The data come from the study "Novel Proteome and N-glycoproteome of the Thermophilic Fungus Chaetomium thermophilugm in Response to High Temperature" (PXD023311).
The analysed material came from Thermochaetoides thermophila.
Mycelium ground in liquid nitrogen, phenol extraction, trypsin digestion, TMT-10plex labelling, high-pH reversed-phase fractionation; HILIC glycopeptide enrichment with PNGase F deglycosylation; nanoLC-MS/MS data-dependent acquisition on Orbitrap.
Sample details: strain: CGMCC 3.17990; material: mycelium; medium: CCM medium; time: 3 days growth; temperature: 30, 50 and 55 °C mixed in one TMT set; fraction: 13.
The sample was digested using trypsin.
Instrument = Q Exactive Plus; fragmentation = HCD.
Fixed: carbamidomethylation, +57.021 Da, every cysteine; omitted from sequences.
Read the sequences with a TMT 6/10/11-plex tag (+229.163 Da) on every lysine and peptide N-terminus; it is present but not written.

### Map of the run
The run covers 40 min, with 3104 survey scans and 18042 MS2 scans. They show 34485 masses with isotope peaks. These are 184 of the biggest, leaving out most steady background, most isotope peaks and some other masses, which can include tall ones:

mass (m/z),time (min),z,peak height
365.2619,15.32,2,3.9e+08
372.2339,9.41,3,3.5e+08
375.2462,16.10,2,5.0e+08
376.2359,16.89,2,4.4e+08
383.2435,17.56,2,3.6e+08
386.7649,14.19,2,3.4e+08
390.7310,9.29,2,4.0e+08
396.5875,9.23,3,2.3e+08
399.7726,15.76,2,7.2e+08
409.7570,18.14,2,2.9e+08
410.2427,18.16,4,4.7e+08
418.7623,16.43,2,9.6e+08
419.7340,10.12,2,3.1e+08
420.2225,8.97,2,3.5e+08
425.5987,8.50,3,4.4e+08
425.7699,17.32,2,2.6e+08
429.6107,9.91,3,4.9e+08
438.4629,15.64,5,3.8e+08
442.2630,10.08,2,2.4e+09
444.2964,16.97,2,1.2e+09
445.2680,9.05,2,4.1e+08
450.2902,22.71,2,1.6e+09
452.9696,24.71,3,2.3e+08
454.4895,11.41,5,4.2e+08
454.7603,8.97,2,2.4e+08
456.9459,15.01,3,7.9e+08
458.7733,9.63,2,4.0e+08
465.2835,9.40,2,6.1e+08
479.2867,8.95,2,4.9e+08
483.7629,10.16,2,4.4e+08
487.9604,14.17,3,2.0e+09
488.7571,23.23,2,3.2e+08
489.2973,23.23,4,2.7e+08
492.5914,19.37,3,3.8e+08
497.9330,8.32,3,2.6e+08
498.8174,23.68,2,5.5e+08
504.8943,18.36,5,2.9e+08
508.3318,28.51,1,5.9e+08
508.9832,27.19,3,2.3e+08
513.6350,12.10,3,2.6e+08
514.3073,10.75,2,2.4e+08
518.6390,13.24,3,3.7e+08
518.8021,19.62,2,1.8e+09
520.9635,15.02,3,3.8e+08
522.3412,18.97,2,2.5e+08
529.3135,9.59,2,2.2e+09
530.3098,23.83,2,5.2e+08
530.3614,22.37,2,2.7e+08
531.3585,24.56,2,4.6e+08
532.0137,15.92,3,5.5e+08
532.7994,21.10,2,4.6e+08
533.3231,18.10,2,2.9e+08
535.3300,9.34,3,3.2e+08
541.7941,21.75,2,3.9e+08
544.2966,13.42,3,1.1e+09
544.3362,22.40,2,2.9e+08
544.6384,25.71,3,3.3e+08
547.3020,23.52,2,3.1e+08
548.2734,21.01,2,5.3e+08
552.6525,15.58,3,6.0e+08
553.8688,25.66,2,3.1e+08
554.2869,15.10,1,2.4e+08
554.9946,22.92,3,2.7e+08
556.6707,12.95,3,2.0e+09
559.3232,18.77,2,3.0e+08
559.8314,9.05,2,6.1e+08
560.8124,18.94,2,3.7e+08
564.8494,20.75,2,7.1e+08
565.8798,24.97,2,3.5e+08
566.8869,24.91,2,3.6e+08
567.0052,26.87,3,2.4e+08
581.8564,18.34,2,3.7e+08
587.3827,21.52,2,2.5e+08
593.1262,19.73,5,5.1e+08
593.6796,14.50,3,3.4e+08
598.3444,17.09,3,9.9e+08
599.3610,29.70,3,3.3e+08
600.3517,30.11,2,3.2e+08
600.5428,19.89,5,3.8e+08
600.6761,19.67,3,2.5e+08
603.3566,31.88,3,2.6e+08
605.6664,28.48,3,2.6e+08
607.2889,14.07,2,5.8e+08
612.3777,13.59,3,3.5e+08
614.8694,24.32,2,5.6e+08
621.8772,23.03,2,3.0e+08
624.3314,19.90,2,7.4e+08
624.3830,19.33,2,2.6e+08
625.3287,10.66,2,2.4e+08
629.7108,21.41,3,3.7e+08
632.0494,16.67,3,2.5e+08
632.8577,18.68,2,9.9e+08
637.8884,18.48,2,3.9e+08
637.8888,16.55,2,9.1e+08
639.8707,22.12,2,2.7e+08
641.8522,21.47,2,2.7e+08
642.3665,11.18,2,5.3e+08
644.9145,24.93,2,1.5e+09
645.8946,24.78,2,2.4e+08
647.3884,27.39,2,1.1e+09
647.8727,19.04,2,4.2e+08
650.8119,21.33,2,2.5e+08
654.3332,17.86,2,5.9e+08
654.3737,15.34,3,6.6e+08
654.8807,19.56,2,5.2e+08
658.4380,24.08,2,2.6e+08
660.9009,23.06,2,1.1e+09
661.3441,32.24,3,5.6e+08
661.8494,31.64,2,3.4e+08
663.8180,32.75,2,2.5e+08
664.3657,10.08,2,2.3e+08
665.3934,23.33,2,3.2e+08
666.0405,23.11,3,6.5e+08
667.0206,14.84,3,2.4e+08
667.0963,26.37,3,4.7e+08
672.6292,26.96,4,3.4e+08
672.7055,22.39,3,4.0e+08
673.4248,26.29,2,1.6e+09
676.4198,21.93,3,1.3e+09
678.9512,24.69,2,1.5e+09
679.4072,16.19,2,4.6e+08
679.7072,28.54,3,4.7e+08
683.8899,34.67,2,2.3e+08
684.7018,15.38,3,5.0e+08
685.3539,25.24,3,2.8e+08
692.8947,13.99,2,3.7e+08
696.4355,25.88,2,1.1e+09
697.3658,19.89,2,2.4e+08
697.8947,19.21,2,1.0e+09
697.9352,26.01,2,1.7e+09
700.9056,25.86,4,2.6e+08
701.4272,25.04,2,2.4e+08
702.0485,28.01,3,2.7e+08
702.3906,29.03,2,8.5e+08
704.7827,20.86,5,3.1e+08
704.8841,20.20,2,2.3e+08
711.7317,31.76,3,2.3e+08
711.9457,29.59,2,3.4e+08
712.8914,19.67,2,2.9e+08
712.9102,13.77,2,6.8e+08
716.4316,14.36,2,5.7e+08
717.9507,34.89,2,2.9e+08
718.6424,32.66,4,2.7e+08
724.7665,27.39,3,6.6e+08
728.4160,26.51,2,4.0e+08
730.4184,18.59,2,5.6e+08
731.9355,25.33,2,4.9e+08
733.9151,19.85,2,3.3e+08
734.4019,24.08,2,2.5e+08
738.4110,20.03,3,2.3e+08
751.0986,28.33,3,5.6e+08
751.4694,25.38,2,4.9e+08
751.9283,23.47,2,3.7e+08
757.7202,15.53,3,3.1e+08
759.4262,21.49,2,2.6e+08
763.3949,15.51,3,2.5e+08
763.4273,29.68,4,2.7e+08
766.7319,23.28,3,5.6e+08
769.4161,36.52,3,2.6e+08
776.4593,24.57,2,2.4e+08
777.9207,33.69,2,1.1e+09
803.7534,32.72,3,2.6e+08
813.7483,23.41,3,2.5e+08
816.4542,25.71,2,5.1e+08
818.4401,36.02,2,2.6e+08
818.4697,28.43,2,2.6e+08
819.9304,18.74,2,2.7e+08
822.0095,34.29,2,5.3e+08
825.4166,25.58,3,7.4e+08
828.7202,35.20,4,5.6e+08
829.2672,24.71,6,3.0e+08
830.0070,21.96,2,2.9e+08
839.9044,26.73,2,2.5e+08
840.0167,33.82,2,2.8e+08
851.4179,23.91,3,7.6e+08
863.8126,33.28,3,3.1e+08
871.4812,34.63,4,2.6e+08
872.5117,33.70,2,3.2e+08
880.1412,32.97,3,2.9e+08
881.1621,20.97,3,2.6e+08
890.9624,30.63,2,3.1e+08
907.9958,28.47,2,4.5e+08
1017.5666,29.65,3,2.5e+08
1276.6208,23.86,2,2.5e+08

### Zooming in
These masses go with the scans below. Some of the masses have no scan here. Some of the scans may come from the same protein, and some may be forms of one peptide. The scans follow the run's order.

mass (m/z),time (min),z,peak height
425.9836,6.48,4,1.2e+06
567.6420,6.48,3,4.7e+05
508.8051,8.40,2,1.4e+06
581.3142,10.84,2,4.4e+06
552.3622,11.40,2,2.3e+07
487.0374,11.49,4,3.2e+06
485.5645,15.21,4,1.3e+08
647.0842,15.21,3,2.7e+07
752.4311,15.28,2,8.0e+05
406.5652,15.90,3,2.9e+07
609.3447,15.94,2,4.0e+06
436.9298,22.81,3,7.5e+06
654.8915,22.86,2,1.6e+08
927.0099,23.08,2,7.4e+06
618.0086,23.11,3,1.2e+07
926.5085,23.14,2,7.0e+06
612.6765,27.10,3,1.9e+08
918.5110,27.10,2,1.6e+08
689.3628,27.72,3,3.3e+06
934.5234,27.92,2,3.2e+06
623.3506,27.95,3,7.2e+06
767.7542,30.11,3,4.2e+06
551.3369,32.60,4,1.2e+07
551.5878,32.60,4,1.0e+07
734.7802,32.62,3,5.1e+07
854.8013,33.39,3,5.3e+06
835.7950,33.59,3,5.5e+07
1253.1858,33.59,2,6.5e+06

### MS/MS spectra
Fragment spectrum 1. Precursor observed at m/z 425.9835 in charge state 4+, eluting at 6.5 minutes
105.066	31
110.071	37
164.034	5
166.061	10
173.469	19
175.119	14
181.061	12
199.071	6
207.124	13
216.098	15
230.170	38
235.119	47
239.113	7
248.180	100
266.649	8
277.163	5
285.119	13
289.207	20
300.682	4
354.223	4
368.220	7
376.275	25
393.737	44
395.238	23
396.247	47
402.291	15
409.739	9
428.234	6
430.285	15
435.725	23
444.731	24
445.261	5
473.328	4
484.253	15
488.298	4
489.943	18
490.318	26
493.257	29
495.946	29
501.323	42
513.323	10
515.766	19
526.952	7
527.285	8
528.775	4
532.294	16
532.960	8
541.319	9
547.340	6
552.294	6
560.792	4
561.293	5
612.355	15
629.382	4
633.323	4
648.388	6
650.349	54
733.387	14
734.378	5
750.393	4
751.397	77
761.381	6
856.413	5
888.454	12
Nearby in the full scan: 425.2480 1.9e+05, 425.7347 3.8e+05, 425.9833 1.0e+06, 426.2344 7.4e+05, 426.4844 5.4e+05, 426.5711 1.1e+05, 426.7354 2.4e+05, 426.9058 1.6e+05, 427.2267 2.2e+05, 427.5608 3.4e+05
Identified fragments: y1 +K at 376.275 | y2 +N at 490.318 | y3 +C at 650.349 | y4 +T at 751.397 | y5 +H at 888.454 | y5²⁺ at 444.731 | y6²⁺ +P at 493.257 | y7²⁺ +A at 528.775 | b2 +SQ at 445.261 | b3 +S at 532.294 | y3-NH3 at 633.323 | y4-H2O at 733.387 | y5-H2O²⁺ at 435.725 | y6-H2O²⁺ at 484.253 | b2-NH3 at 428.234 | a1 at 289.207 | imm(H) at 110.071 | intact tag at 230.170
First choice: SQSIAPHTCNK
Probability correct: 0.99
Source protein: Glucanase (CTHT_0045780, G0S9G3, Chaetomium thermophilum)

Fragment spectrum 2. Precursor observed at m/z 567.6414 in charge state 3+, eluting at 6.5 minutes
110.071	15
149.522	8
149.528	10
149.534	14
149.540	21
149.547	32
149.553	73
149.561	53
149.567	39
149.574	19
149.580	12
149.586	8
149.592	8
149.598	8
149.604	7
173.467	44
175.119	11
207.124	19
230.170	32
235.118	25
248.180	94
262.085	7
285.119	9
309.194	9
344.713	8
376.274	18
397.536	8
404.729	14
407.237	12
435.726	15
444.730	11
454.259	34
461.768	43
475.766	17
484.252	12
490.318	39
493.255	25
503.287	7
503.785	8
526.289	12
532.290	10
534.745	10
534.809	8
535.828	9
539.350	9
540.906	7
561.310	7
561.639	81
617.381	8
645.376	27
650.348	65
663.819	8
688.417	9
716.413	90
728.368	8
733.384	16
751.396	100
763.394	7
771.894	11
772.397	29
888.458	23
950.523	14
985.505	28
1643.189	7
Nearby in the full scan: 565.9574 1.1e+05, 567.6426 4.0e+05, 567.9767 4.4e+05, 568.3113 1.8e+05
Same neutral mass as scan 1, at another charge and at about the same time. The peaks in common include scan 1's b3, y1, y2, y3, y4, y5, y5²⁺ and y6²⁺.
Identified fragments: y1 +K at 376.274 | y2 +N at 490.318 | y3 +C at 650.348 | y4 +T at 751.396 | y5 +H at 888.458 | y5²⁺ at 444.730 | y6 +P at 985.505 | y6²⁺ at 493.255 | b3 +SQS at 532.290 | b4 +I at 645.376 | b5 +A at 716.413 | b7 +PH at 950.523 | b7²⁺ at 475.766 | b8²⁺ +T at 526.289 | y4-H2O at 733.384 | y5-H2O²⁺ at 435.726 | y6-H2O²⁺ at 484.252 | a4 at 617.381 | a5 at 688.417 | prec-H2O³⁺ at 561.639 | internal PH-CO at 207.124 | internal PH at 235.118 | internal TC at 262.085 | imm(H) at 110.071 | intact tag at 230.170
First choice: SQSIAPHTCNK
Probability correct: 0.99
Source protein: Glucanase (CTHT_0045780, G0S9G3, Chaetomium thermophilum)

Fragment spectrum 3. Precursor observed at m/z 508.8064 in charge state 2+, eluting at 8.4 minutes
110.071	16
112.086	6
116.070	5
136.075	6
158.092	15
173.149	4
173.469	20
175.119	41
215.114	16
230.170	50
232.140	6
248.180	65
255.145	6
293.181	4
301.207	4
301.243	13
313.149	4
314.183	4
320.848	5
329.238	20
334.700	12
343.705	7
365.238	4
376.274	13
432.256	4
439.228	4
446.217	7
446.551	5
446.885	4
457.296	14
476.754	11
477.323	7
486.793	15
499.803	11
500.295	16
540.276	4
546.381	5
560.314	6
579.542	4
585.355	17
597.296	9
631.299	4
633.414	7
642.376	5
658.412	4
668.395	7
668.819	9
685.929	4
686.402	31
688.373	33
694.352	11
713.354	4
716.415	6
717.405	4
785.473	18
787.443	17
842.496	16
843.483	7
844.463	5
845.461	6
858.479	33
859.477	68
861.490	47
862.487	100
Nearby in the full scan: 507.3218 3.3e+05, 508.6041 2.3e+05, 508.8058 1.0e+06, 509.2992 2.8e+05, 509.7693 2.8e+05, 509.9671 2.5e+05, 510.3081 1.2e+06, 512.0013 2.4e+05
Identified fragments: y1 +R at 175.119 | y2 +G at 232.140 | y4 +TV at 432.256 | y5 +Q at 560.314 | y6 +Q at 688.373 | b1 +V at 329.238 | b2 +Q at 457.296 | b3 +Q at 585.355 | b4 +T at 686.402 | b5 +V at 785.473 | b6 +G at 842.496 | y1-NH3 at 158.092 | y2-NH3 at 215.114 | y3-NH3 at 314.183 | b4-H2O at 668.395 | a1 at 301.243 | a4 at 658.412 | prec-H2O²⁺ at 499.803 | prec-NH3²⁺ at 500.295 | imm(R-NH3) at 112.086 | intact tag at 230.170
First choice: VQQTVGR
Probability correct: 0.99
Source protein: Uncharacterized protein (CTHT_0005110, G0RY21, Chaetomium thermophilum)

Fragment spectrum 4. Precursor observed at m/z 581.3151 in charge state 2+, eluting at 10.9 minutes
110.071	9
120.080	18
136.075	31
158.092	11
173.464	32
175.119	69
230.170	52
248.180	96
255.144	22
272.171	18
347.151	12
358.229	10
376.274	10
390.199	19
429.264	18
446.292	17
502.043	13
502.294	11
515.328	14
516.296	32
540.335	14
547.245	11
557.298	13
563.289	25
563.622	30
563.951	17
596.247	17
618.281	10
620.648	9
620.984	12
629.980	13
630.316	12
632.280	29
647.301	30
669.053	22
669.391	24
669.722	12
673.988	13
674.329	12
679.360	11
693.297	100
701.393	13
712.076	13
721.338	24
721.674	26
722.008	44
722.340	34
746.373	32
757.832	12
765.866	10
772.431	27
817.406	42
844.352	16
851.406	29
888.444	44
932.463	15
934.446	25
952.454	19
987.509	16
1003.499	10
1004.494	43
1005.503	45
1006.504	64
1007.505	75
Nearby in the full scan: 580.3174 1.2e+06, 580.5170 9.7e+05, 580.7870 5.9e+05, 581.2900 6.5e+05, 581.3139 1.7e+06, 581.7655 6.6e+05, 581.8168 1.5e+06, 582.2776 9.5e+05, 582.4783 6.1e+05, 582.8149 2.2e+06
Identified fragments: y1 +R at 175.119 | y5 at 515.328 | y7 +GE at 701.393 | y8 +A at 772.431 | b1 +C at 390.199 | b4 +AGE at 647.301 | b5 +V at 746.373 | b6 +A at 817.406 | b7 +A at 888.444 | b8 +V at 987.509 | y1-NH3 at 158.092 | intact tag at 230.170
First choice: CAGEVAAVR
Probability correct: 0.99
Source protein: P/Homo B domain-containing protein (CTHT_0073410, G0SHU5, Chaetomium thermophilum)

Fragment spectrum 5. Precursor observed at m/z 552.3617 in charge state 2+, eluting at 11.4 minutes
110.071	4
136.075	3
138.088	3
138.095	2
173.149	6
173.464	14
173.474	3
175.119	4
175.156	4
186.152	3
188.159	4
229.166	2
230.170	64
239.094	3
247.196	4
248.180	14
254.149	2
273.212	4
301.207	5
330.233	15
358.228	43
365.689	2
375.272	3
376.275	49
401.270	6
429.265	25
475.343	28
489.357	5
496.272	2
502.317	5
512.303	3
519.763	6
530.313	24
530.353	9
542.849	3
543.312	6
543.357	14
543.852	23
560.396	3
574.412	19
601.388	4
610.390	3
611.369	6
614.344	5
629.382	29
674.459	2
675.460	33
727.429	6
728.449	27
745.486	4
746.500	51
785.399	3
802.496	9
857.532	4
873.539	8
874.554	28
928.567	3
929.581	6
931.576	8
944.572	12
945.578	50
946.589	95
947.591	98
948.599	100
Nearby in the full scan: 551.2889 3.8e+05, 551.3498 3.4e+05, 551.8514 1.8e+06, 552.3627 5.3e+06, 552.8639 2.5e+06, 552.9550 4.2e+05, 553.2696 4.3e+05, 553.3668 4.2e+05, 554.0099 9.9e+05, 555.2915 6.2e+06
Identified fragments: none
First choice: none found

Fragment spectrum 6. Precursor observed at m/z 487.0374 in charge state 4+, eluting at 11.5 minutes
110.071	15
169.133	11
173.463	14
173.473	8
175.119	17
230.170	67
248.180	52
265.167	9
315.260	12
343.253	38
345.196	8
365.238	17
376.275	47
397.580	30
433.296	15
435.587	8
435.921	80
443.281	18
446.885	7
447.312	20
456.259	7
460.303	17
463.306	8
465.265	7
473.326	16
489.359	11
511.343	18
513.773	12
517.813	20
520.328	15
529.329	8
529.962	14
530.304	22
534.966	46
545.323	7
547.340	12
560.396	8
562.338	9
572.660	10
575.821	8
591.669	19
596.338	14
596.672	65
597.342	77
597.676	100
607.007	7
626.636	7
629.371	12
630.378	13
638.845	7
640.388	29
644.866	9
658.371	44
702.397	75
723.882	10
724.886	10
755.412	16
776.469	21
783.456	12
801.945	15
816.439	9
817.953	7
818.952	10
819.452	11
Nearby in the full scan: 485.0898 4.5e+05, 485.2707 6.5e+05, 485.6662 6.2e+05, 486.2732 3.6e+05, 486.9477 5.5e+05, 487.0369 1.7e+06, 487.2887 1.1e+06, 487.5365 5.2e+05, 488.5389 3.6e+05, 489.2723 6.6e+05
Identified fragments: y1 +K at 376.275 | y2 +G at 433.296 | y3 +E at 562.338 | y4²⁺ +K at 460.303 | y5²⁺ +D at 517.813 | y6³⁺ +R at 397.580 | y7³⁺ +D at 435.921 | y10²⁺ +PAE at 801.945 | y10³⁺ at 534.966 | b1 +L at 343.253 | b3 +PA at 511.343 | b4 +E at 640.388 | b5 +D at 755.412 | b6²⁺ +R at 456.259 | b7²⁺ +D at 513.773 | y7-NH3²⁺ at 644.866 | a1 at 315.260 | intact tag at 230.170
First choice: LPAEDRDKEGK
Probability correct: 0.99
Source protein: Elongation factor 2 (CTHT_0033570, G0S5T7, Chaetomium thermophilum)

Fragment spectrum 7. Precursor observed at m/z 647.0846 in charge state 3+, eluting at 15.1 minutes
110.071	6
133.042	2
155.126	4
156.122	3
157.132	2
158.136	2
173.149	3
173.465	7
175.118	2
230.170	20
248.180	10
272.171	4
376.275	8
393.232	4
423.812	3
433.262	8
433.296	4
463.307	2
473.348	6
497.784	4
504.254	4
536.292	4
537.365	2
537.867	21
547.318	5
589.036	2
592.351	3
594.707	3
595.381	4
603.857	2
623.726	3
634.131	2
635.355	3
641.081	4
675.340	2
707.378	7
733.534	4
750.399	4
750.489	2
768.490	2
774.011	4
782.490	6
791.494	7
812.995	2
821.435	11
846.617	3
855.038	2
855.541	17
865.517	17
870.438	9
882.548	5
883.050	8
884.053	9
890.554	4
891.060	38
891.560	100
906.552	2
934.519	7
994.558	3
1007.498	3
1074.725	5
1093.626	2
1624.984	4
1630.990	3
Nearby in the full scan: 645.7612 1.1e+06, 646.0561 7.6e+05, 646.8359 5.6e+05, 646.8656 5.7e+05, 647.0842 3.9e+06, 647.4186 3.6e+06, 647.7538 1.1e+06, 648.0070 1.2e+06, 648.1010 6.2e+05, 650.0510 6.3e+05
Identified fragments: y1 +K at 376.275 | y2 +K at 733.534 | y3 +L at 846.617 | y3²⁺ at 423.812 | y4²⁺ +V at 473.348 | y5 +E at 1074.725 | y5²⁺ at 537.867 | y6²⁺ +D at 595.381 | y7²⁺ +K at 774.011 | b1 +Y at 393.232 | b2 +K at 750.489 | b3 +D at 865.517 | b3²⁺ at 433.262 | b4 +E at 994.558 | b4²⁺ at 497.784 | b5 +V at 1093.626 | b5²⁺ at 547.318 | b6²⁺ +L at 603.857 | b7²⁺ +K at 782.490 | prec-H2O³⁺ at 641.081 | intact tag at 230.170
First choice: YKDEVLKK
Probability correct: 0.99
Source protein: dihydrolipoyllysine-residue succinyltransferase (CTHT_0048180, G0SAX9, Chaetomium thermophilum)

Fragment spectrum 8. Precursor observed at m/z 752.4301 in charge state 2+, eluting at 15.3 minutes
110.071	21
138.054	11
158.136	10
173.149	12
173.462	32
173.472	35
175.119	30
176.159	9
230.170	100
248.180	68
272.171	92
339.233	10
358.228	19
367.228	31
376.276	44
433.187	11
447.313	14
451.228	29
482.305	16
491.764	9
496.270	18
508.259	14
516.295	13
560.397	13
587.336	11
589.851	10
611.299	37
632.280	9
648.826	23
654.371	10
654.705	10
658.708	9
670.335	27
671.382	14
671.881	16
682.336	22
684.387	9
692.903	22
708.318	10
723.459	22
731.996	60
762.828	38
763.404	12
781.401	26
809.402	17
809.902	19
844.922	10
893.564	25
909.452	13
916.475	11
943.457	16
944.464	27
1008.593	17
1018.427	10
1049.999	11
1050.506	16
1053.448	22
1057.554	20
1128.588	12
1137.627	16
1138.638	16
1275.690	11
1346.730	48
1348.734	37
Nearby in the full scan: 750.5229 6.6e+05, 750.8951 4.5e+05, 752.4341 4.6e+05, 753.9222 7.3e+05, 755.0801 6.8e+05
Identified fragments: none
First choice: no reliable match

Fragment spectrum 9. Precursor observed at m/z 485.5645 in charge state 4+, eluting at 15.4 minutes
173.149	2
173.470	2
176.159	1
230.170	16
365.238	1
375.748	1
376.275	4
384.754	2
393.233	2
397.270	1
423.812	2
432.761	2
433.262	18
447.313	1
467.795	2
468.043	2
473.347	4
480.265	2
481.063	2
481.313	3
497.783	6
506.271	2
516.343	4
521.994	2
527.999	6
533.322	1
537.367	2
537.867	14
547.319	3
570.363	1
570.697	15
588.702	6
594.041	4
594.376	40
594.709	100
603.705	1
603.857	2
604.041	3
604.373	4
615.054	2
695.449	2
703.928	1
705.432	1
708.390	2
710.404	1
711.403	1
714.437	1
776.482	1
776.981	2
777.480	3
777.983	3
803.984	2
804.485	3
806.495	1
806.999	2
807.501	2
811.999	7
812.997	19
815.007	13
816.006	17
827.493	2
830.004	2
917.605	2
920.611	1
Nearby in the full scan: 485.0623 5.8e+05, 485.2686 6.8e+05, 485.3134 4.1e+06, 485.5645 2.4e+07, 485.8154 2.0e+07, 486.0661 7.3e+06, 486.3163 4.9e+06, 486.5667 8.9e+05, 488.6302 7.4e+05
The same neutral mass as scan 7, in a different charge state and at about the same time. The peaks in common include that scan's b3²⁺, b4²⁺, b5²⁺, b6²⁺, y1, y3²⁺, y4²⁺ and y5²⁺.
Identified fragments: y1 +K at 376.275 | y3²⁺ +LK at 423.812 | y4²⁺ +V at 473.347 | y5²⁺ +E at 537.867 | y7³⁺ +KD at 516.343 | b1 +Y at 393.233 | b2²⁺ +K at 375.748 | b3²⁺ +D at 433.262 | b4²⁺ +E at 497.783 | b5²⁺ +V at 547.319 | b6²⁺ +L at 603.857 | b7³⁺ +K at 521.994 | a1 at 365.238 | prec-H2O⁴⁺ at 481.063 | prec-NH3⁴⁺ at 481.313 | intact tag at 230.170
First choice: YKDEVLKK
Probability correct: 0.99
Source protein: dihydrolipoyllysine-residue succinyltransferase (CTHT_0048180, G0SAX9, Chaetomium thermophilum)

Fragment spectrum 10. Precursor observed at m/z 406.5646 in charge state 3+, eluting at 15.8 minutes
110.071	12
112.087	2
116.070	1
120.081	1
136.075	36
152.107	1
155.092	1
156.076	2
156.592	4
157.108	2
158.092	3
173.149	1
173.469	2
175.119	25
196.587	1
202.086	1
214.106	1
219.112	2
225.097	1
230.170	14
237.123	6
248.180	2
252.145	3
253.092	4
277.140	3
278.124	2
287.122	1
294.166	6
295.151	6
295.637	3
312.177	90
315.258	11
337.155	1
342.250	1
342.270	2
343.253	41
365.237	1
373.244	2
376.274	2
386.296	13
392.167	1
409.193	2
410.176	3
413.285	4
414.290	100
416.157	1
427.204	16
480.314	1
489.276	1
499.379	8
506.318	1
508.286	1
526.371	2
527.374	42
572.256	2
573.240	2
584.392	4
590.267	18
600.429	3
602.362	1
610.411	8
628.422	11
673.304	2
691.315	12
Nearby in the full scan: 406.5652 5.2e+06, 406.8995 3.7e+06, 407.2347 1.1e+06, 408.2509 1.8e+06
Identified fragments: y1 +R at 175.119 | y2 +H at 312.177 | y2²⁺ at 156.592 | y3 +D at 427.204 | y3²⁺ at 214.106 | y4 +Y at 590.267 | y4²⁺ at 295.637 | y5 +T at 691.315 | b1 +L at 343.253 | b2 +A at 414.290 | b3 +L at 527.374 | b4 +T at 628.422 | y1-H2O at 157.108 | y1-NH3 at 158.092 | y2-H2O at 294.166 | y2-NH3 at 295.151 | y3-H2O at 409.193 | y3-NH3 at 410.176 | y4-H2O at 572.256 | y4-NH3 at 573.240 | y4-NH3²⁺ at 287.122 | y5-H2O at 673.304 | y5-H2O²⁺ at 337.155 | b4-H2O at 610.411 | a1 at 315.258 | a2 at 386.296 | a3 at 499.379 | a4 at 600.429 | internal DH-CO at 225.097 | internal DH at 253.092 | internal YDH at 416.157 | imm(H) at 110.071 | imm(R-NH3) at 112.087 | imm(Y) at 136.075 | intact tag at 230.170
First choice: LALTYDHR
Probability correct: 0.99
Source protein: dihydrolipoyllysine-residue succinyltransferase (CTHT_0048180, G0SAX9, Chaetomium thermophilum)

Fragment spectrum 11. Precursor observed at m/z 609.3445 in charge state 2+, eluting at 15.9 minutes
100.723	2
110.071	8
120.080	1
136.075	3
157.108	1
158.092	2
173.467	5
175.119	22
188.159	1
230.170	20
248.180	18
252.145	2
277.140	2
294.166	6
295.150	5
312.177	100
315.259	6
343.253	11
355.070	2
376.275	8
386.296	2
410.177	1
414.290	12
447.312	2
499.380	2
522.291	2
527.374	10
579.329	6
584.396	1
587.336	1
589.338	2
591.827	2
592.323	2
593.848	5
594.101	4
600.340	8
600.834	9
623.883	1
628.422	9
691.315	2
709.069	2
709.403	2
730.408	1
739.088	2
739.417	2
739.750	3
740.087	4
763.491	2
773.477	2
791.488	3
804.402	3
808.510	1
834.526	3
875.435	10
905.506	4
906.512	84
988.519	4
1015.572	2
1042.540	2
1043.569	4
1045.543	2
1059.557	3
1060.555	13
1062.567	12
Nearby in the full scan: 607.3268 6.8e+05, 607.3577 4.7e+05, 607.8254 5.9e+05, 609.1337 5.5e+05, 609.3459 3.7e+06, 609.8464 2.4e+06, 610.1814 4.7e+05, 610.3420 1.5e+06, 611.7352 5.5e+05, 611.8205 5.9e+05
Same neutral mass as scan 10, at another charge and at about the same time. The peaks in common include that scan's b1, b2, b3, b4, y1, y2 and y5.
Identified fragments: y1 +R at 175.119 | y2 +H at 312.177 | y5 +TYD at 691.315 | y6 +L at 804.402 | y7 +A at 875.435 | b1 +L at 343.253 | b2 +A at 414.290 | b3 +L at 527.374 | b4 +T at 628.422 | b5 +Y at 791.488 | b6 +D at 906.512 | b7 +H at 1043.569 | b7²⁺ at 522.291 | y1-H2O at 157.108 | y1-NH3 at 158.092 | y2-H2O at 294.166 | y2-NH3 at 295.150 | y3-NH3 at 410.177 | b5-H2O at 773.477 | a1 at 315.259 | a2 at 386.296 | a3 at 499.380 | a5 at 763.491 | a7 at 1015.572 | prec-H2O²⁺ at 600.340 | prec-NH3²⁺ at 600.834 | imm(H) at 110.071 | imm(Y) at 136.075 | intact tag at 230.170
First choice: LALTYDHR
Probability correct: 0.99
Source protein: dihydrolipoyllysine-residue succinyltransferase (CTHT_0048180, G0SAX9, Chaetomium thermophilum)

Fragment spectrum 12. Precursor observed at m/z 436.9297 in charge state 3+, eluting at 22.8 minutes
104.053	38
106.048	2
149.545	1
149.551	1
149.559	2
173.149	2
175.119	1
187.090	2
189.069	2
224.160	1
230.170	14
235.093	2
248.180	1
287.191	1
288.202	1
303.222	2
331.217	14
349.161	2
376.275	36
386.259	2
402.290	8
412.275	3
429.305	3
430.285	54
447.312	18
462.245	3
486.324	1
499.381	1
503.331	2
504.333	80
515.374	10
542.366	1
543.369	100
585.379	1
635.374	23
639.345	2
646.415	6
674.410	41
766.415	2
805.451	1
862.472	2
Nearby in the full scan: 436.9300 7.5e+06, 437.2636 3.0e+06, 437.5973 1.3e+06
Identified fragments: y1 +K at 376.275 | y2 +A at 447.312 | y2²⁺ at 224.160 | y3 +G at 504.333 | y4 +M at 635.374 | y5 +M at 766.415 | b1 +T at 331.217 | b2 +V at 430.285 | b3 +L at 543.369 | b4 +M at 674.410 | b5 +M at 805.451 | b6 +G at 862.472 | y2-H2O at 429.305 | y3-H2O at 486.324 | b2-H2O at 412.275 | a1 at 303.222 | a2 at 402.290 | a3 at 515.374 | a4 at 646.415 | internal MG at 189.069 | imm(M) at 104.053 | intact tag at 230.170
First choice: TVLMMGAK
Probability correct: 0.99
Source protein: Elongation factor 2 (CTHT_0033570, G0S5T7, Chaetomium thermophilum)

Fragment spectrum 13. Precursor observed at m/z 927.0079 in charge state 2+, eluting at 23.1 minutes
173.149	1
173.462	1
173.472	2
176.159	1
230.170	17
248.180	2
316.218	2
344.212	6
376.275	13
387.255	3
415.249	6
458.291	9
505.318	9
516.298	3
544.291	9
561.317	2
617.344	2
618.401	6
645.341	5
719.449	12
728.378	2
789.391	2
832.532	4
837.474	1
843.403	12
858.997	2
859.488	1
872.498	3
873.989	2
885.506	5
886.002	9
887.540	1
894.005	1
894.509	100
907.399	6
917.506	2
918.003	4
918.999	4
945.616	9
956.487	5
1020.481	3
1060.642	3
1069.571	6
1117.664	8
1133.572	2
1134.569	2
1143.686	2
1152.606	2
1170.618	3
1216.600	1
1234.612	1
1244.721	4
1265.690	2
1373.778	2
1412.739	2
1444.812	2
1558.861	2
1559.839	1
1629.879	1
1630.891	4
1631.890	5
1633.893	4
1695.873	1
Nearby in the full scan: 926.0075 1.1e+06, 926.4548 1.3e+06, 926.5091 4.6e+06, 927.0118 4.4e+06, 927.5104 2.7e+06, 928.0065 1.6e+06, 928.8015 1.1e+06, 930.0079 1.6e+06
Identified fragments: y1 +K at 376.275 | y2 +E at 505.318 | y3 +I at 618.401 | y4 +T at 719.449 | y5 +I at 832.532 | y6 +L at 945.616 | y7 +D at 1060.642 | b1 +N at 344.212 | b2 +A at 415.249 | b3 +E at 544.291 | b4 +T at 645.341 | b6 +M[Oxidation]D at 907.399 | b7 +L at 1020.481 | b8 +I at 1133.572 | b9 +T at 1234.612 | y8-CH4SO at 1143.686 | y9-CH4SO at 1244.721 | y10-CH4SO at 1373.778 | y11-CH4SO at 1444.812 | b5-CH4SO at 728.378 | b6-CH4SO at 843.403 | b7-CH4SO at 956.487 | b8-CH4SO at 1069.571 | b9-CH4SO at 1170.618 | b9-H2O at 1216.600 | b11-CH4SO at 1412.739 | a1 at 316.218 | a2 at 387.255 | a3 at 516.298 | a4 at 617.344 | prec-CH4SO²⁺ at 894.509 | prec-H2O²⁺ at 917.506 | prec-NH3²⁺ at 918.003 | intact tag at 230.170 | b8 M+1 at 1134.569
First choice: NAETM[Oxidation]DLITIEK selected as M+1
Probability correct: 0.99
Source protein: dihydrolipoyllysine-residue succinyltransferase (CTHT_0048180, G0SAX9, Chaetomium thermophilum)

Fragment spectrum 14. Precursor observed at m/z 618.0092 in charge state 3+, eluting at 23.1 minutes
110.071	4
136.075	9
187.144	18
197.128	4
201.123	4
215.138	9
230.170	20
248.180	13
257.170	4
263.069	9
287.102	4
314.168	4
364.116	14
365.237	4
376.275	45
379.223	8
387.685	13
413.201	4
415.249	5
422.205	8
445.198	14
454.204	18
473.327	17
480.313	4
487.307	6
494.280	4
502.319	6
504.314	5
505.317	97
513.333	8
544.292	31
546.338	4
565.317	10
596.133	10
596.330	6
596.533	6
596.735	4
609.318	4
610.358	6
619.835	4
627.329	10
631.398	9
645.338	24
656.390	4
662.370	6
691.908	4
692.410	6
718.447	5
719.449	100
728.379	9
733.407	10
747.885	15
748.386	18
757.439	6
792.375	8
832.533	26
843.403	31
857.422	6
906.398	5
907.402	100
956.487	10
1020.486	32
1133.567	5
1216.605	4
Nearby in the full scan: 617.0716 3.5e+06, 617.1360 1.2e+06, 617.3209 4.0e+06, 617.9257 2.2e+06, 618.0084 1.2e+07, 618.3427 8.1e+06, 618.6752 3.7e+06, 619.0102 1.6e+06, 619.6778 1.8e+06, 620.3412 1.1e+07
Identified fragments: y1 +K at 376.275 | y2 +E at 505.317 | y4 +TI at 719.449 | y5 +I at 832.533 | b2 +NA at 415.249 | b3 +E at 544.292 | b4 +T at 645.338 | b5 +M[Oxidation] at 792.375 | b6 +D at 907.402 | b7 +L at 1020.486 | b8 +I at 1133.567 | y2-H2O at 487.307 | b4-H2O at 627.329 | b5-CH4SO at 728.379 | b6-CH4SO at 843.403 | b7-CH4SO at 956.487 | b9-H2O at 1216.605 | internal IT-CO at 187.144 | internal IT-H2O at 197.128 | internal IT at 215.138 | internal M[Oxidation]D at 263.069 | internal TM[Oxidation]D at 364.116 | intact tag at 230.170
First choice: NAETM[Oxidation]DLITIEK
Probability correct: 0.99
Source protein: dihydrolipoyllysine-residue succinyltransferase (CTHT_0048180, G0SAX9, Chaetomium thermophilum)

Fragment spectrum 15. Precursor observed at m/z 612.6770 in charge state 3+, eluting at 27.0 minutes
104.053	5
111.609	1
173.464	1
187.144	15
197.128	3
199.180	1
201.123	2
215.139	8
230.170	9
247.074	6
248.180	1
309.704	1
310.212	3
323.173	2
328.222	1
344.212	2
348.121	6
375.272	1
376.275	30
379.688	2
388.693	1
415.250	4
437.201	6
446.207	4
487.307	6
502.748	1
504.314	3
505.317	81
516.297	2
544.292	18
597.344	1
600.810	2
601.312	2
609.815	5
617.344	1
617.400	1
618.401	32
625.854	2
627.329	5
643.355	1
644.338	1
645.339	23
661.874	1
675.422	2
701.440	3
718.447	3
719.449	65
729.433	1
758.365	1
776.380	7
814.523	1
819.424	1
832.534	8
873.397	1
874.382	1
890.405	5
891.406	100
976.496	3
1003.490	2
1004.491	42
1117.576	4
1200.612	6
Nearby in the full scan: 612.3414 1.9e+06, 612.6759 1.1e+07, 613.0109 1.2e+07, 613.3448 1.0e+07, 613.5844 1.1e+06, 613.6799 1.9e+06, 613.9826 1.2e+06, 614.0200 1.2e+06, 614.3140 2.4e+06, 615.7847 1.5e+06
Compared with scan 14, this peptide measures about 16.00 Da lighter. The peaks in common include that scan's b2, b3, b4, y1, y2, y4 and y5. Moved by the same mass: that scan's b5 to 776.380, b6 to 891.406, b7 to 1004.491, b8 to 1117.576.
Identified fragments: y1 +K at 376.275 | y2 +E at 505.317 | y3 +I at 618.401 | y3²⁺ at 309.704 | y4 +T at 719.449 | y5 +I at 832.534 | b1 +N at 344.212 | b2 +A at 415.250 | b3 +E at 544.292 | b4 +T at 645.339 | b5 +M at 776.380 | b6 +D at 891.406 | b7 +L at 1004.491 | b8 +I at 1117.576 | y2-H2O at 487.307 | y4-H2O at 701.440 | y5-H2O at 814.523 | b4-H2O at 627.329 | b5-H2O at 758.365 | b6-H2O at 873.397 | b6-NH3 at 874.382 | b9-H2O at 1200.612 | a3 at 516.297 | a4 at 617.344 | a7 at 976.496 | internal IT-CO at 187.144 | internal IT-H2O at 197.128 | internal IT at 215.139 | internal MD at 247.074 | internal LIT-H2O at 310.212 | internal LIT at 328.222 | internal TMD at 348.121 | imm(M) at 104.053 | intact tag at 230.170
First choice: NAETMDLITIEK
Probability correct: 0.99
Source protein: dihydrolipoyllysine-residue succinyltransferase (CTHT_0048180, G0SAX9, Chaetomium thermophilum)

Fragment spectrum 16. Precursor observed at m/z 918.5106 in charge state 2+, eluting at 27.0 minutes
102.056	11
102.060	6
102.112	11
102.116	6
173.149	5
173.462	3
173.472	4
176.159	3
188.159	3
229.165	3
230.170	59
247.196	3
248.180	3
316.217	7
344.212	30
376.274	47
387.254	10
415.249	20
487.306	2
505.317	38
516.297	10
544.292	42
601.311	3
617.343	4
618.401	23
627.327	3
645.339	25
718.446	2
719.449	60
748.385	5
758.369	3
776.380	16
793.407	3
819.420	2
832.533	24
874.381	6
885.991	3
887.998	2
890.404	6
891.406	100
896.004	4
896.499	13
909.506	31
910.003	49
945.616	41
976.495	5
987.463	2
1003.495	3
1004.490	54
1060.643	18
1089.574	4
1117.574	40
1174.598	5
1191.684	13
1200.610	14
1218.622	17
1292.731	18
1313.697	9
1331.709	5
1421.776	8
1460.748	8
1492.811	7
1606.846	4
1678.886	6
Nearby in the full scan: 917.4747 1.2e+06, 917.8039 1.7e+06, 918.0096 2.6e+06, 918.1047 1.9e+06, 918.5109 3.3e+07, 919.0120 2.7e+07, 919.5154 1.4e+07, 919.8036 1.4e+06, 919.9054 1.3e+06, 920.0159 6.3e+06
Same neutral mass as scan 15, in a different charge state and at about the same time. Recurring here: that scan's b6, b7, b8, y1, y2, y3, y4 and y5.
Identified fragments: y1 +K at 376.274 | y2 +E at 505.317 | y3 +I at 618.401 | y4 +T at 719.449 | y5 +I at 832.533 | y6 +L at 945.616 | y7 +D at 1060.643 | y8 +M at 1191.684 | y9 +T at 1292.731 | y10 +E at 1421.776 | y11 +A at 1492.811 | b1 +N at 344.212 | b2 +A at 415.249 | b3 +E at 544.292 | b4 +T at 645.339 | b5 +M at 776.380 | b6 +D at 891.406 | b7 +L at 1004.490 | b8 +I at 1117.574 | b9 +T at 1218.622 | b10 +I at 1331.709 | b11 +E at 1460.748 | y2-H2O at 487.306 | b4-H2O at 627.327 | b5-H2O at 758.369 | b6-NH3 at 874.381 | b7-NH3 at 987.463 | b9-H2O at 1200.610 | b10-H2O at 1313.697 | a1 at 316.217 | a2 at 387.254 | a3 at 516.297 | a4 at 617.343 | a5 at 748.385 | a7 at 976.495 | a8 at 1089.574 | prec-H2O²⁺ at 909.506 | prec-NH3²⁺ at 910.003 | imm(E) at 102.056 | intact tag at 230.170
First choice: NAETMDLITIEK
Probability correct: 0.99
Source protein: dihydrolipoyllysine-residue succinyltransferase (CTHT_0048180, G0SAX9, Chaetomium thermophilum)

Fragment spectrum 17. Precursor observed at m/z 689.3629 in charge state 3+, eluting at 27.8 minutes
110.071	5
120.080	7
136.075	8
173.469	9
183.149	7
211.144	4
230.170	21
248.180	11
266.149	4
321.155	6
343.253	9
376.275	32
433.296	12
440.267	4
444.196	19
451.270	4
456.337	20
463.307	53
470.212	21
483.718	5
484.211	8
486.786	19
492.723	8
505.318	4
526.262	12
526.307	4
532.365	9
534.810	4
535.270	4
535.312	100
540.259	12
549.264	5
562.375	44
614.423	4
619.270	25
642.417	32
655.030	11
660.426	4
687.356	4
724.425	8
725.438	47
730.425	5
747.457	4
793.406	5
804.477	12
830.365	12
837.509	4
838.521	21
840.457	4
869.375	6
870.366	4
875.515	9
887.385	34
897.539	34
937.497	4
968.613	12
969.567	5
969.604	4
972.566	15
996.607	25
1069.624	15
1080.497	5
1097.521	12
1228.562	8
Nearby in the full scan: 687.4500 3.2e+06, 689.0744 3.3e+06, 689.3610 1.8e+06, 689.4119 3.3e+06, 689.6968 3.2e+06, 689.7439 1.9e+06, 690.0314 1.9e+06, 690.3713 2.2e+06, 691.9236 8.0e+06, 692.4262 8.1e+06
Identified fragments: y1 +K at 376.275 | y2 +S at 463.307 | y3 +V at 562.375 | y4 +Y at 725.438 | y5 +L at 838.521 | y6 +M at 969.567 | b3 +DCN at 619.270 | b5 +PN at 830.365 | b6 +G at 887.385 | b8 +PL at 1097.521 | b9 +M at 1228.562 | b6-H2O at 869.375 | b6-NH3 at 870.366 | b8-NH3 at 1080.497 | imm(Y) at 136.075 | intact tag at 230.170
First choice: DCNPNGPLMLYVSK
Probability correct: 0.99
Source protein: Elongation factor 2 (CTHT_0033570, G0S5T7, Chaetomium thermophilum)

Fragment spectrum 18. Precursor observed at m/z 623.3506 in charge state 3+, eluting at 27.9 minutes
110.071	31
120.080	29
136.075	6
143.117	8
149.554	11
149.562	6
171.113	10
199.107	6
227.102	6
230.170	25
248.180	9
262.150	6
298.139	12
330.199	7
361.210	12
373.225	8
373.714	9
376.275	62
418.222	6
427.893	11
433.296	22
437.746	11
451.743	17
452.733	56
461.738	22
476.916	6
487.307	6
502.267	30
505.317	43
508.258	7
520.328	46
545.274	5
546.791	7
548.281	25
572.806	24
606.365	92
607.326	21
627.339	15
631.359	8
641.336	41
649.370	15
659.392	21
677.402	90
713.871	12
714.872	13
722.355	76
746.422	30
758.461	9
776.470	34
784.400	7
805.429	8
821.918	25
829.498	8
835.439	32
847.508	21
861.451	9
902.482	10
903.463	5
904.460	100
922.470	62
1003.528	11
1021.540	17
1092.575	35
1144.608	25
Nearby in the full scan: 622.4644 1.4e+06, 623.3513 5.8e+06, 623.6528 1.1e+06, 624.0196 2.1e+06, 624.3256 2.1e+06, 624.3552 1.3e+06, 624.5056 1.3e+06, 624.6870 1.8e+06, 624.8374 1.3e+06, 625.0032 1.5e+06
Identified fragments: y1 +K at 376.275 | y2 +E at 505.317 | y3 +T at 606.365 | y4 +A at 677.402 | y5 +V at 776.470 | y6 +A at 847.508 | y10²⁺ at 631.359 | b2 +DY at 508.258 | b3 +V at 607.326 | b4 +D at 722.355 | b5 +I at 835.439 | b6 +S at 922.470 | b7 +V at 1021.540 | b8 +A at 1092.575 | y2-H2O at 487.307 | y4-H2O at 659.392 | y4-H2O²⁺ at 330.199 | y5-H2O at 758.461 | y6-H2O at 829.498 | b6-H2O at 904.460 | b7-H2O at 1003.528 | internal VA-CO at 143.117 | internal VA at 171.113 | imm(Y) at 136.075 | intact tag at 230.170
First choice: DYVDISVAVATEK
Probability correct: 0.99
Source protein: dihydrolipoyllysine-residue succinyltransferase (CTHT_0048180, G0SAX9, Chaetomium thermophilum)

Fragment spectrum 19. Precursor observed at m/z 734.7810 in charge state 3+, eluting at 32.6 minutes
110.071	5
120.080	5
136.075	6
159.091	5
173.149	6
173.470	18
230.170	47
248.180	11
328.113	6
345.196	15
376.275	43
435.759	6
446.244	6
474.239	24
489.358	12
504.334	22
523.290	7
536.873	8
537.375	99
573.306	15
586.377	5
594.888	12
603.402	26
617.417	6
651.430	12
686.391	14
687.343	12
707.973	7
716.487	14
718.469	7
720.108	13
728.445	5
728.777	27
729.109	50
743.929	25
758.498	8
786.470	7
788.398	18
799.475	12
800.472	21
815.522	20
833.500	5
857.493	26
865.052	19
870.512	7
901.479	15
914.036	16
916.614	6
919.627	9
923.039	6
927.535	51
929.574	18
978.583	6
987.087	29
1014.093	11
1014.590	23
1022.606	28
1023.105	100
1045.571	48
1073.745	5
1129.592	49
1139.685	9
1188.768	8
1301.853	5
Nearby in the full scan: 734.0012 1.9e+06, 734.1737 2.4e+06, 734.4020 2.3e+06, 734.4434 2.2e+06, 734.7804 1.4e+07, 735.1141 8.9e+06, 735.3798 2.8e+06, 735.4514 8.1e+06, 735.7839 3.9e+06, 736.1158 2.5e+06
Identified fragments: y1 +K at 376.275 | y2 +L at 489.358 | y3 +N at 603.402 | y4 +L at 716.487 | y5 +K at 1073.745 | y5²⁺ at 537.375 | y6 +D at 1188.768 | y6²⁺ at 594.888 | y7 +L at 1301.853 | y7²⁺ at 651.430 | y8²⁺ +L at 707.973 | y9²⁺ +T at 758.498 | y10²⁺ +N at 815.522 | y11²⁺ +V at 865.052 | y12²⁺ +E at 929.574 | b1 +D at 345.196 | b2 +E at 474.239 | b3 +V at 573.306 | b5 +NT at 788.398 | b6 +L at 901.479 | b8 +LD at 1129.592 | b9²⁺ +K at 743.929 | b10²⁺ +L at 800.472 | b11²⁺ +N at 857.493 | b12²⁺ +L at 914.036 | y3-NH3 at 586.377 | a2 at 446.244 | prec-H2O³⁺ at 728.777 | prec-NH3³⁺ at 729.109 | intact tag at 230.170
First choice: DEVNTLLDKLNLK
Probability correct: 0.99
Source protein: Elongation factor 2 (CTHT_0033570, G0S5T7, Chaetomium thermophilum)

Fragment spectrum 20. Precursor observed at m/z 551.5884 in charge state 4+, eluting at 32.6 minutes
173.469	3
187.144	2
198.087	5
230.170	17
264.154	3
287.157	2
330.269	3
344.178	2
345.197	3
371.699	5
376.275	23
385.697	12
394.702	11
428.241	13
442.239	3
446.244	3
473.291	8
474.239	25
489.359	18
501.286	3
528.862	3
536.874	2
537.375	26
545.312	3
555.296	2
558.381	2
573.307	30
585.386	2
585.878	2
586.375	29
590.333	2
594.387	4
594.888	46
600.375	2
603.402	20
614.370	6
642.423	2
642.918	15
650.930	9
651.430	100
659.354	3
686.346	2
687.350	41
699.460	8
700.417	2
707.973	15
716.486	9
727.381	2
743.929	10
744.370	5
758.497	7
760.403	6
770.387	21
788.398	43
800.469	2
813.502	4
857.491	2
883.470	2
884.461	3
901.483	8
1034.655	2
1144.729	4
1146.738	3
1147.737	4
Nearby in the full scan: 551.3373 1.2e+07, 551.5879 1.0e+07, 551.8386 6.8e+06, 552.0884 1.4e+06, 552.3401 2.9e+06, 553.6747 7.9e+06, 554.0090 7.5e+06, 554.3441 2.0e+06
Identified fragments: y1 +K at 376.275 | y2 +L at 489.359 | y3 +N at 603.402 | y4 +L at 716.486 | y5²⁺ +K at 537.375 | y6²⁺ +D at 594.888 | y7²⁺ +L at 651.430 | y8²⁺ +L at 707.973 | y9²⁺ +T at 758.497 | b1 +D at 345.197 | b2 +E at 474.239 | b3 +V at 573.307 | b4 +N at 687.350 | b5 +T at 788.398 | b6 +L at 901.483 | b9²⁺ +LDK at 743.929 | b10²⁺ +L at 800.469 | b11²⁺ +N at 857.491 | y3-NH3 at 586.375 | y4-NH3 at 699.460 | y5-NH3²⁺ at 528.862 | y6-H2O²⁺ at 585.878 | y7-H2O²⁺ at 642.423 | y7-NH3²⁺ at 642.918 | b3-H2O at 555.296 | b5-H2O at 770.387 | b6-H2O at 883.470 | b6-NH3 at 884.461 | a2 at 446.244 | a3 at 545.312 | a4 at 659.354 | a5 at 760.403 | internal DK at 473.291 | internal DKLN at 700.417 | intact tag at 230.170
First choice: DEVNTLLDKLNLK selected as M+1
Probability correct: 0.99
Source protein: Elongation factor 2 (CTHT_0033570, G0S5T7, Chaetomium thermophilum)

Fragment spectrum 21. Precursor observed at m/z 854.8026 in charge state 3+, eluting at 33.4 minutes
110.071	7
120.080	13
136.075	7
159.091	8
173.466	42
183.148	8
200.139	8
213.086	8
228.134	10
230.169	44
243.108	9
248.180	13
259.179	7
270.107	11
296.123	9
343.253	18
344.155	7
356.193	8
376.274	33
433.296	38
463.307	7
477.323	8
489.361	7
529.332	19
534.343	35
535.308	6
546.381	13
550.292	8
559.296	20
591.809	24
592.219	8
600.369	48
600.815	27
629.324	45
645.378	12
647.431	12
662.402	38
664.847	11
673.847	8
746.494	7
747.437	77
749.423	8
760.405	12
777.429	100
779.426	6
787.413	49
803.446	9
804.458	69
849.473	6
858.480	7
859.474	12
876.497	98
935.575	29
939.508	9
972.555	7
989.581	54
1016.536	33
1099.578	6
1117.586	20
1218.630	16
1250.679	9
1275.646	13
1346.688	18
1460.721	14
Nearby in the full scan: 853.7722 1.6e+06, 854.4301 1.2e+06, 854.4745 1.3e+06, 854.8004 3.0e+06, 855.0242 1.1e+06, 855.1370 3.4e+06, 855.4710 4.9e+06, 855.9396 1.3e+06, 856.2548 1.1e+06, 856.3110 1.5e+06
Identified fragments: none
First choice: no reliable match

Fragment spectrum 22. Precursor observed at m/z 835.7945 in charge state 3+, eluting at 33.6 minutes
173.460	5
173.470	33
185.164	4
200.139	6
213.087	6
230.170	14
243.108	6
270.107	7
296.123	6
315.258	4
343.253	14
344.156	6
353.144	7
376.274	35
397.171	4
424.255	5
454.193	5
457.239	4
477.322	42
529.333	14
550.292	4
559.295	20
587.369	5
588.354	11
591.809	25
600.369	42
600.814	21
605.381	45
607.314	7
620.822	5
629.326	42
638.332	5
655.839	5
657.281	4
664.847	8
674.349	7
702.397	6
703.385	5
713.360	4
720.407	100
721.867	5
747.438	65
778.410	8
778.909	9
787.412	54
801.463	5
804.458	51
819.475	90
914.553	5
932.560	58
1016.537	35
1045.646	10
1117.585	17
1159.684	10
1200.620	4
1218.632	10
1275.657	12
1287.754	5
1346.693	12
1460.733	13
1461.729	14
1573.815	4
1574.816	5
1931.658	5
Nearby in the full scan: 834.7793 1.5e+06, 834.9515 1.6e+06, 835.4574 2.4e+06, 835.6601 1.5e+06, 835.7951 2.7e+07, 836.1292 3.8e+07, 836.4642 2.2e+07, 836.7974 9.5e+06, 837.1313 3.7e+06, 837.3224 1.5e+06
Identified fragments: y1 +K at 376.274 | y2 +T at 477.322 | y3 +Q at 605.381 | y4 +D at 720.407 | y5 +V at 819.475 | y6 +L at 932.560 | y7 +L at 1045.646 | y8 +N at 1159.684 | y10 +GA at 1287.754 | b1 +I at 343.253 | b2 +W at 529.333 | b3 +A at 600.369 | b4 +F at 747.438 | b5 +G at 804.458 | b7 +PD at 1016.537 | b8 +T at 1117.585 | b9 +T at 1218.632 | b10 +G at 1275.657 | b11 +A at 1346.693 | b12 +N at 1460.733 | b13 +L at 1573.815 | y3-H2O at 587.369 | y3-NH3 at 588.354 | y4-H2O at 702.397 | y4-NH3 at 703.385 | y5-H2O at 801.463 | y6-H2O at 914.553 | b9-H2O at 1200.620 | a1 at 315.258 | internal PD at 213.087 | internal GAN at 243.108 | internal GPD at 270.107 | internal TGAN at 344.156 | intact tag at 230.170 | b12 M+1 at 1461.729 | b13 M+1 at 1574.816
First choice: IWAFGPDTTGANLLVDQTK
Probability correct: 0.99
Source protein: Elongation factor 2 (CTHT_0033570, G0S5T7, Chaetomium thermophilum)

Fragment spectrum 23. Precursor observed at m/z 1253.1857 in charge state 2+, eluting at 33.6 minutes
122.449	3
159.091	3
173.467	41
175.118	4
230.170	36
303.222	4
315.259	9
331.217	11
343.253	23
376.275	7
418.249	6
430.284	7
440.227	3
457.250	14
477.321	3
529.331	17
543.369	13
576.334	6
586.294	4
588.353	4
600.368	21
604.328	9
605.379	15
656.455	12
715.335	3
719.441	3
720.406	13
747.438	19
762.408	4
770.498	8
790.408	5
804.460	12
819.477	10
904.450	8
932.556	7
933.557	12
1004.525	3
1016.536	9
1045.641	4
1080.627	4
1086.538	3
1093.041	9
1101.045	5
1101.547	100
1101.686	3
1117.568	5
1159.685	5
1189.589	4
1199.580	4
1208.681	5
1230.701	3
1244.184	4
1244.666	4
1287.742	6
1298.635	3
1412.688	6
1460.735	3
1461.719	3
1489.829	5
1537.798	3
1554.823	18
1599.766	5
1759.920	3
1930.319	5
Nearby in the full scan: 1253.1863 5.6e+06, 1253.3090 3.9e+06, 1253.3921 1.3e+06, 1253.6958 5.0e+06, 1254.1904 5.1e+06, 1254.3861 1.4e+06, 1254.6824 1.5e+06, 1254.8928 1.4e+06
The same neutral mass as scan 22, at another charge and at about the same time. Shared peaks include scan 22's y2, y3, y4, y5, y6, y7, y8 and y10.
Identified fragments: y1 +K at 376.275 | y2 +T at 477.321 | y3 +Q at 605.379 | y4 +D at 720.406 | y5 +V at 819.477 | y6 +L at 932.556 | y7 +L at 1045.641 | y8 +N at 1159.685 | y10 +GA at 1287.742 | y12 +TT at 1489.829 | b1 +I at 343.253 | b2 +W at 529.331 | b3 +A at 600.368 | b4 +F at 747.438 | b5 +G at 804.460 | b7 +PD at 1016.536 | b12 at 1460.735 | y3-NH3 at 588.353 | a1 at 315.259 | a4 at 719.441 | prec-H2O²⁺ at 1244.184 | prec-NH3²⁺ at 1244.666 | imm(W) at 159.091 | intact tag at 230.170
First choice: IWAFGPDTTGANLLVDQTK
Probability correct: 0.99
Source protein: Elongation factor 2 (CTHT_0033570, G0S5T7, Chaetomium thermophilum)

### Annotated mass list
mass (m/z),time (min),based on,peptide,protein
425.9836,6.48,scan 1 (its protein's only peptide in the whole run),SQSIAPHTCNK,Glucanase (G0S9G3) (rests on one peptide)
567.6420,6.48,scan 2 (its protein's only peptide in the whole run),SQSIAPHTCNK,Glucanase (G0S9G3) (rests on one peptide)
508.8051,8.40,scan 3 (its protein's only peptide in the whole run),VQQTVGR,Uncharacterized protein (G0RY21) (rests on one peptide)
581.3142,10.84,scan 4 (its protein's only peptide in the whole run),CAGEVAAVR,P/Homo B domain-containing protein (G0SHU5) (rests on one peptide)
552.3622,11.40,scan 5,unknown,-
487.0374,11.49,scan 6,LPAEDRDKEGK,Elongation factor 2 (G0S5T7)
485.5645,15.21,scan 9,YKDEVLKK,dihydrolipoyllysine-residue succinyltransferase (G0SAX9)
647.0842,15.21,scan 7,YKDEVLKK,dihydrolipoyllysine-residue succinyltransferase (G0SAX9)
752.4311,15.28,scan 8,unknown,-
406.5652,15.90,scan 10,LALTYDHR,dihydrolipoyllysine-residue succinyltransferase (G0SAX9)
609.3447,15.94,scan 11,LALTYDHR,dihydrolipoyllysine-residue succinyltransferase (G0SAX9)
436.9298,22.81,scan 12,TVLMMGAK,Elongation factor 2 (G0S5T7)
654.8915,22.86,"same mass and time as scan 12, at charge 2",TVLMMGAK,Elongation factor 2 (G0S5T7)
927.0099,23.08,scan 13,NAETM[Oxidation]DLITIEK selected as M+1,dihydrolipoyllysine-residue succinyltransferase (G0SAX9)
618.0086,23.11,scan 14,NAETM[Oxidation]DLITIEK,dihydrolipoyllysine-residue succinyltransferase (G0SAX9)
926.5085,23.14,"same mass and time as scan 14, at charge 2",NAETM[Oxidation]DLITIEK,dihydrolipoyllysine-residue succinyltransferase (G0SAX9)
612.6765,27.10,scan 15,NAETMDLITIEK,dihydrolipoyllysine-residue succinyltransferase (G0SAX9)
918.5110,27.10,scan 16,NAETMDLITIEK,dihydrolipoyllysine-residue succinyltransferase (G0SAX9)
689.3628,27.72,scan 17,DCNPNGPLMLYVSK,Elongation factor 2 (G0S5T7)
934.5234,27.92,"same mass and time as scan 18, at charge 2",DYVDISVAVATEK,dihydrolipoyllysine-residue succinyltransferase (G0SAX9)
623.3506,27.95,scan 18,DYVDISVAVATEK,dihydrolipoyllysine-residue succinyltransferase (G0SAX9)
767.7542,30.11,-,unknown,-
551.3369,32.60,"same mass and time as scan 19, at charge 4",DEVNTLLDKLNLK,Elongation factor 2 (G0S5T7)
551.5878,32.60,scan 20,DEVNTLLDKLNLK selected as M+1,Elongation factor 2 (G0S5T7)
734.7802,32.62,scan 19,DEVNTLLDKLNLK,Elongation factor 2 (G0S5T7)
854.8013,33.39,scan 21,unknown,-
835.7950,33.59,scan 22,IWAFGPDTTGANLLVDQTK,Elongation factor 2 (G0S5T7)
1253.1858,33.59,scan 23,IWAFGPDTTGANLLVDQTK,Elongation factor 2 (G0S5T7)

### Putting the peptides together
- Scans 6, 12, 17, 19, 20, 22 and 23: 5 peptides of Elongation factor 2 (CTHT_0033570, G0S5T7, Chaetomium thermophilum). These scans cover residues 296-319, 373-386, 436-443 and 635-653 of its 845 residues.
- Scans 7, 9, 10, 11, 13, 14, 15, 16 and 18: 4 peptides of dihydrolipoyllysine-residue succinyltransferase (CTHT_0048180, G0SAX9, Chaetomium thermophilum). These scans cover residues 233-240, 282-294, 303-314 and 387-394 of its 420 residues.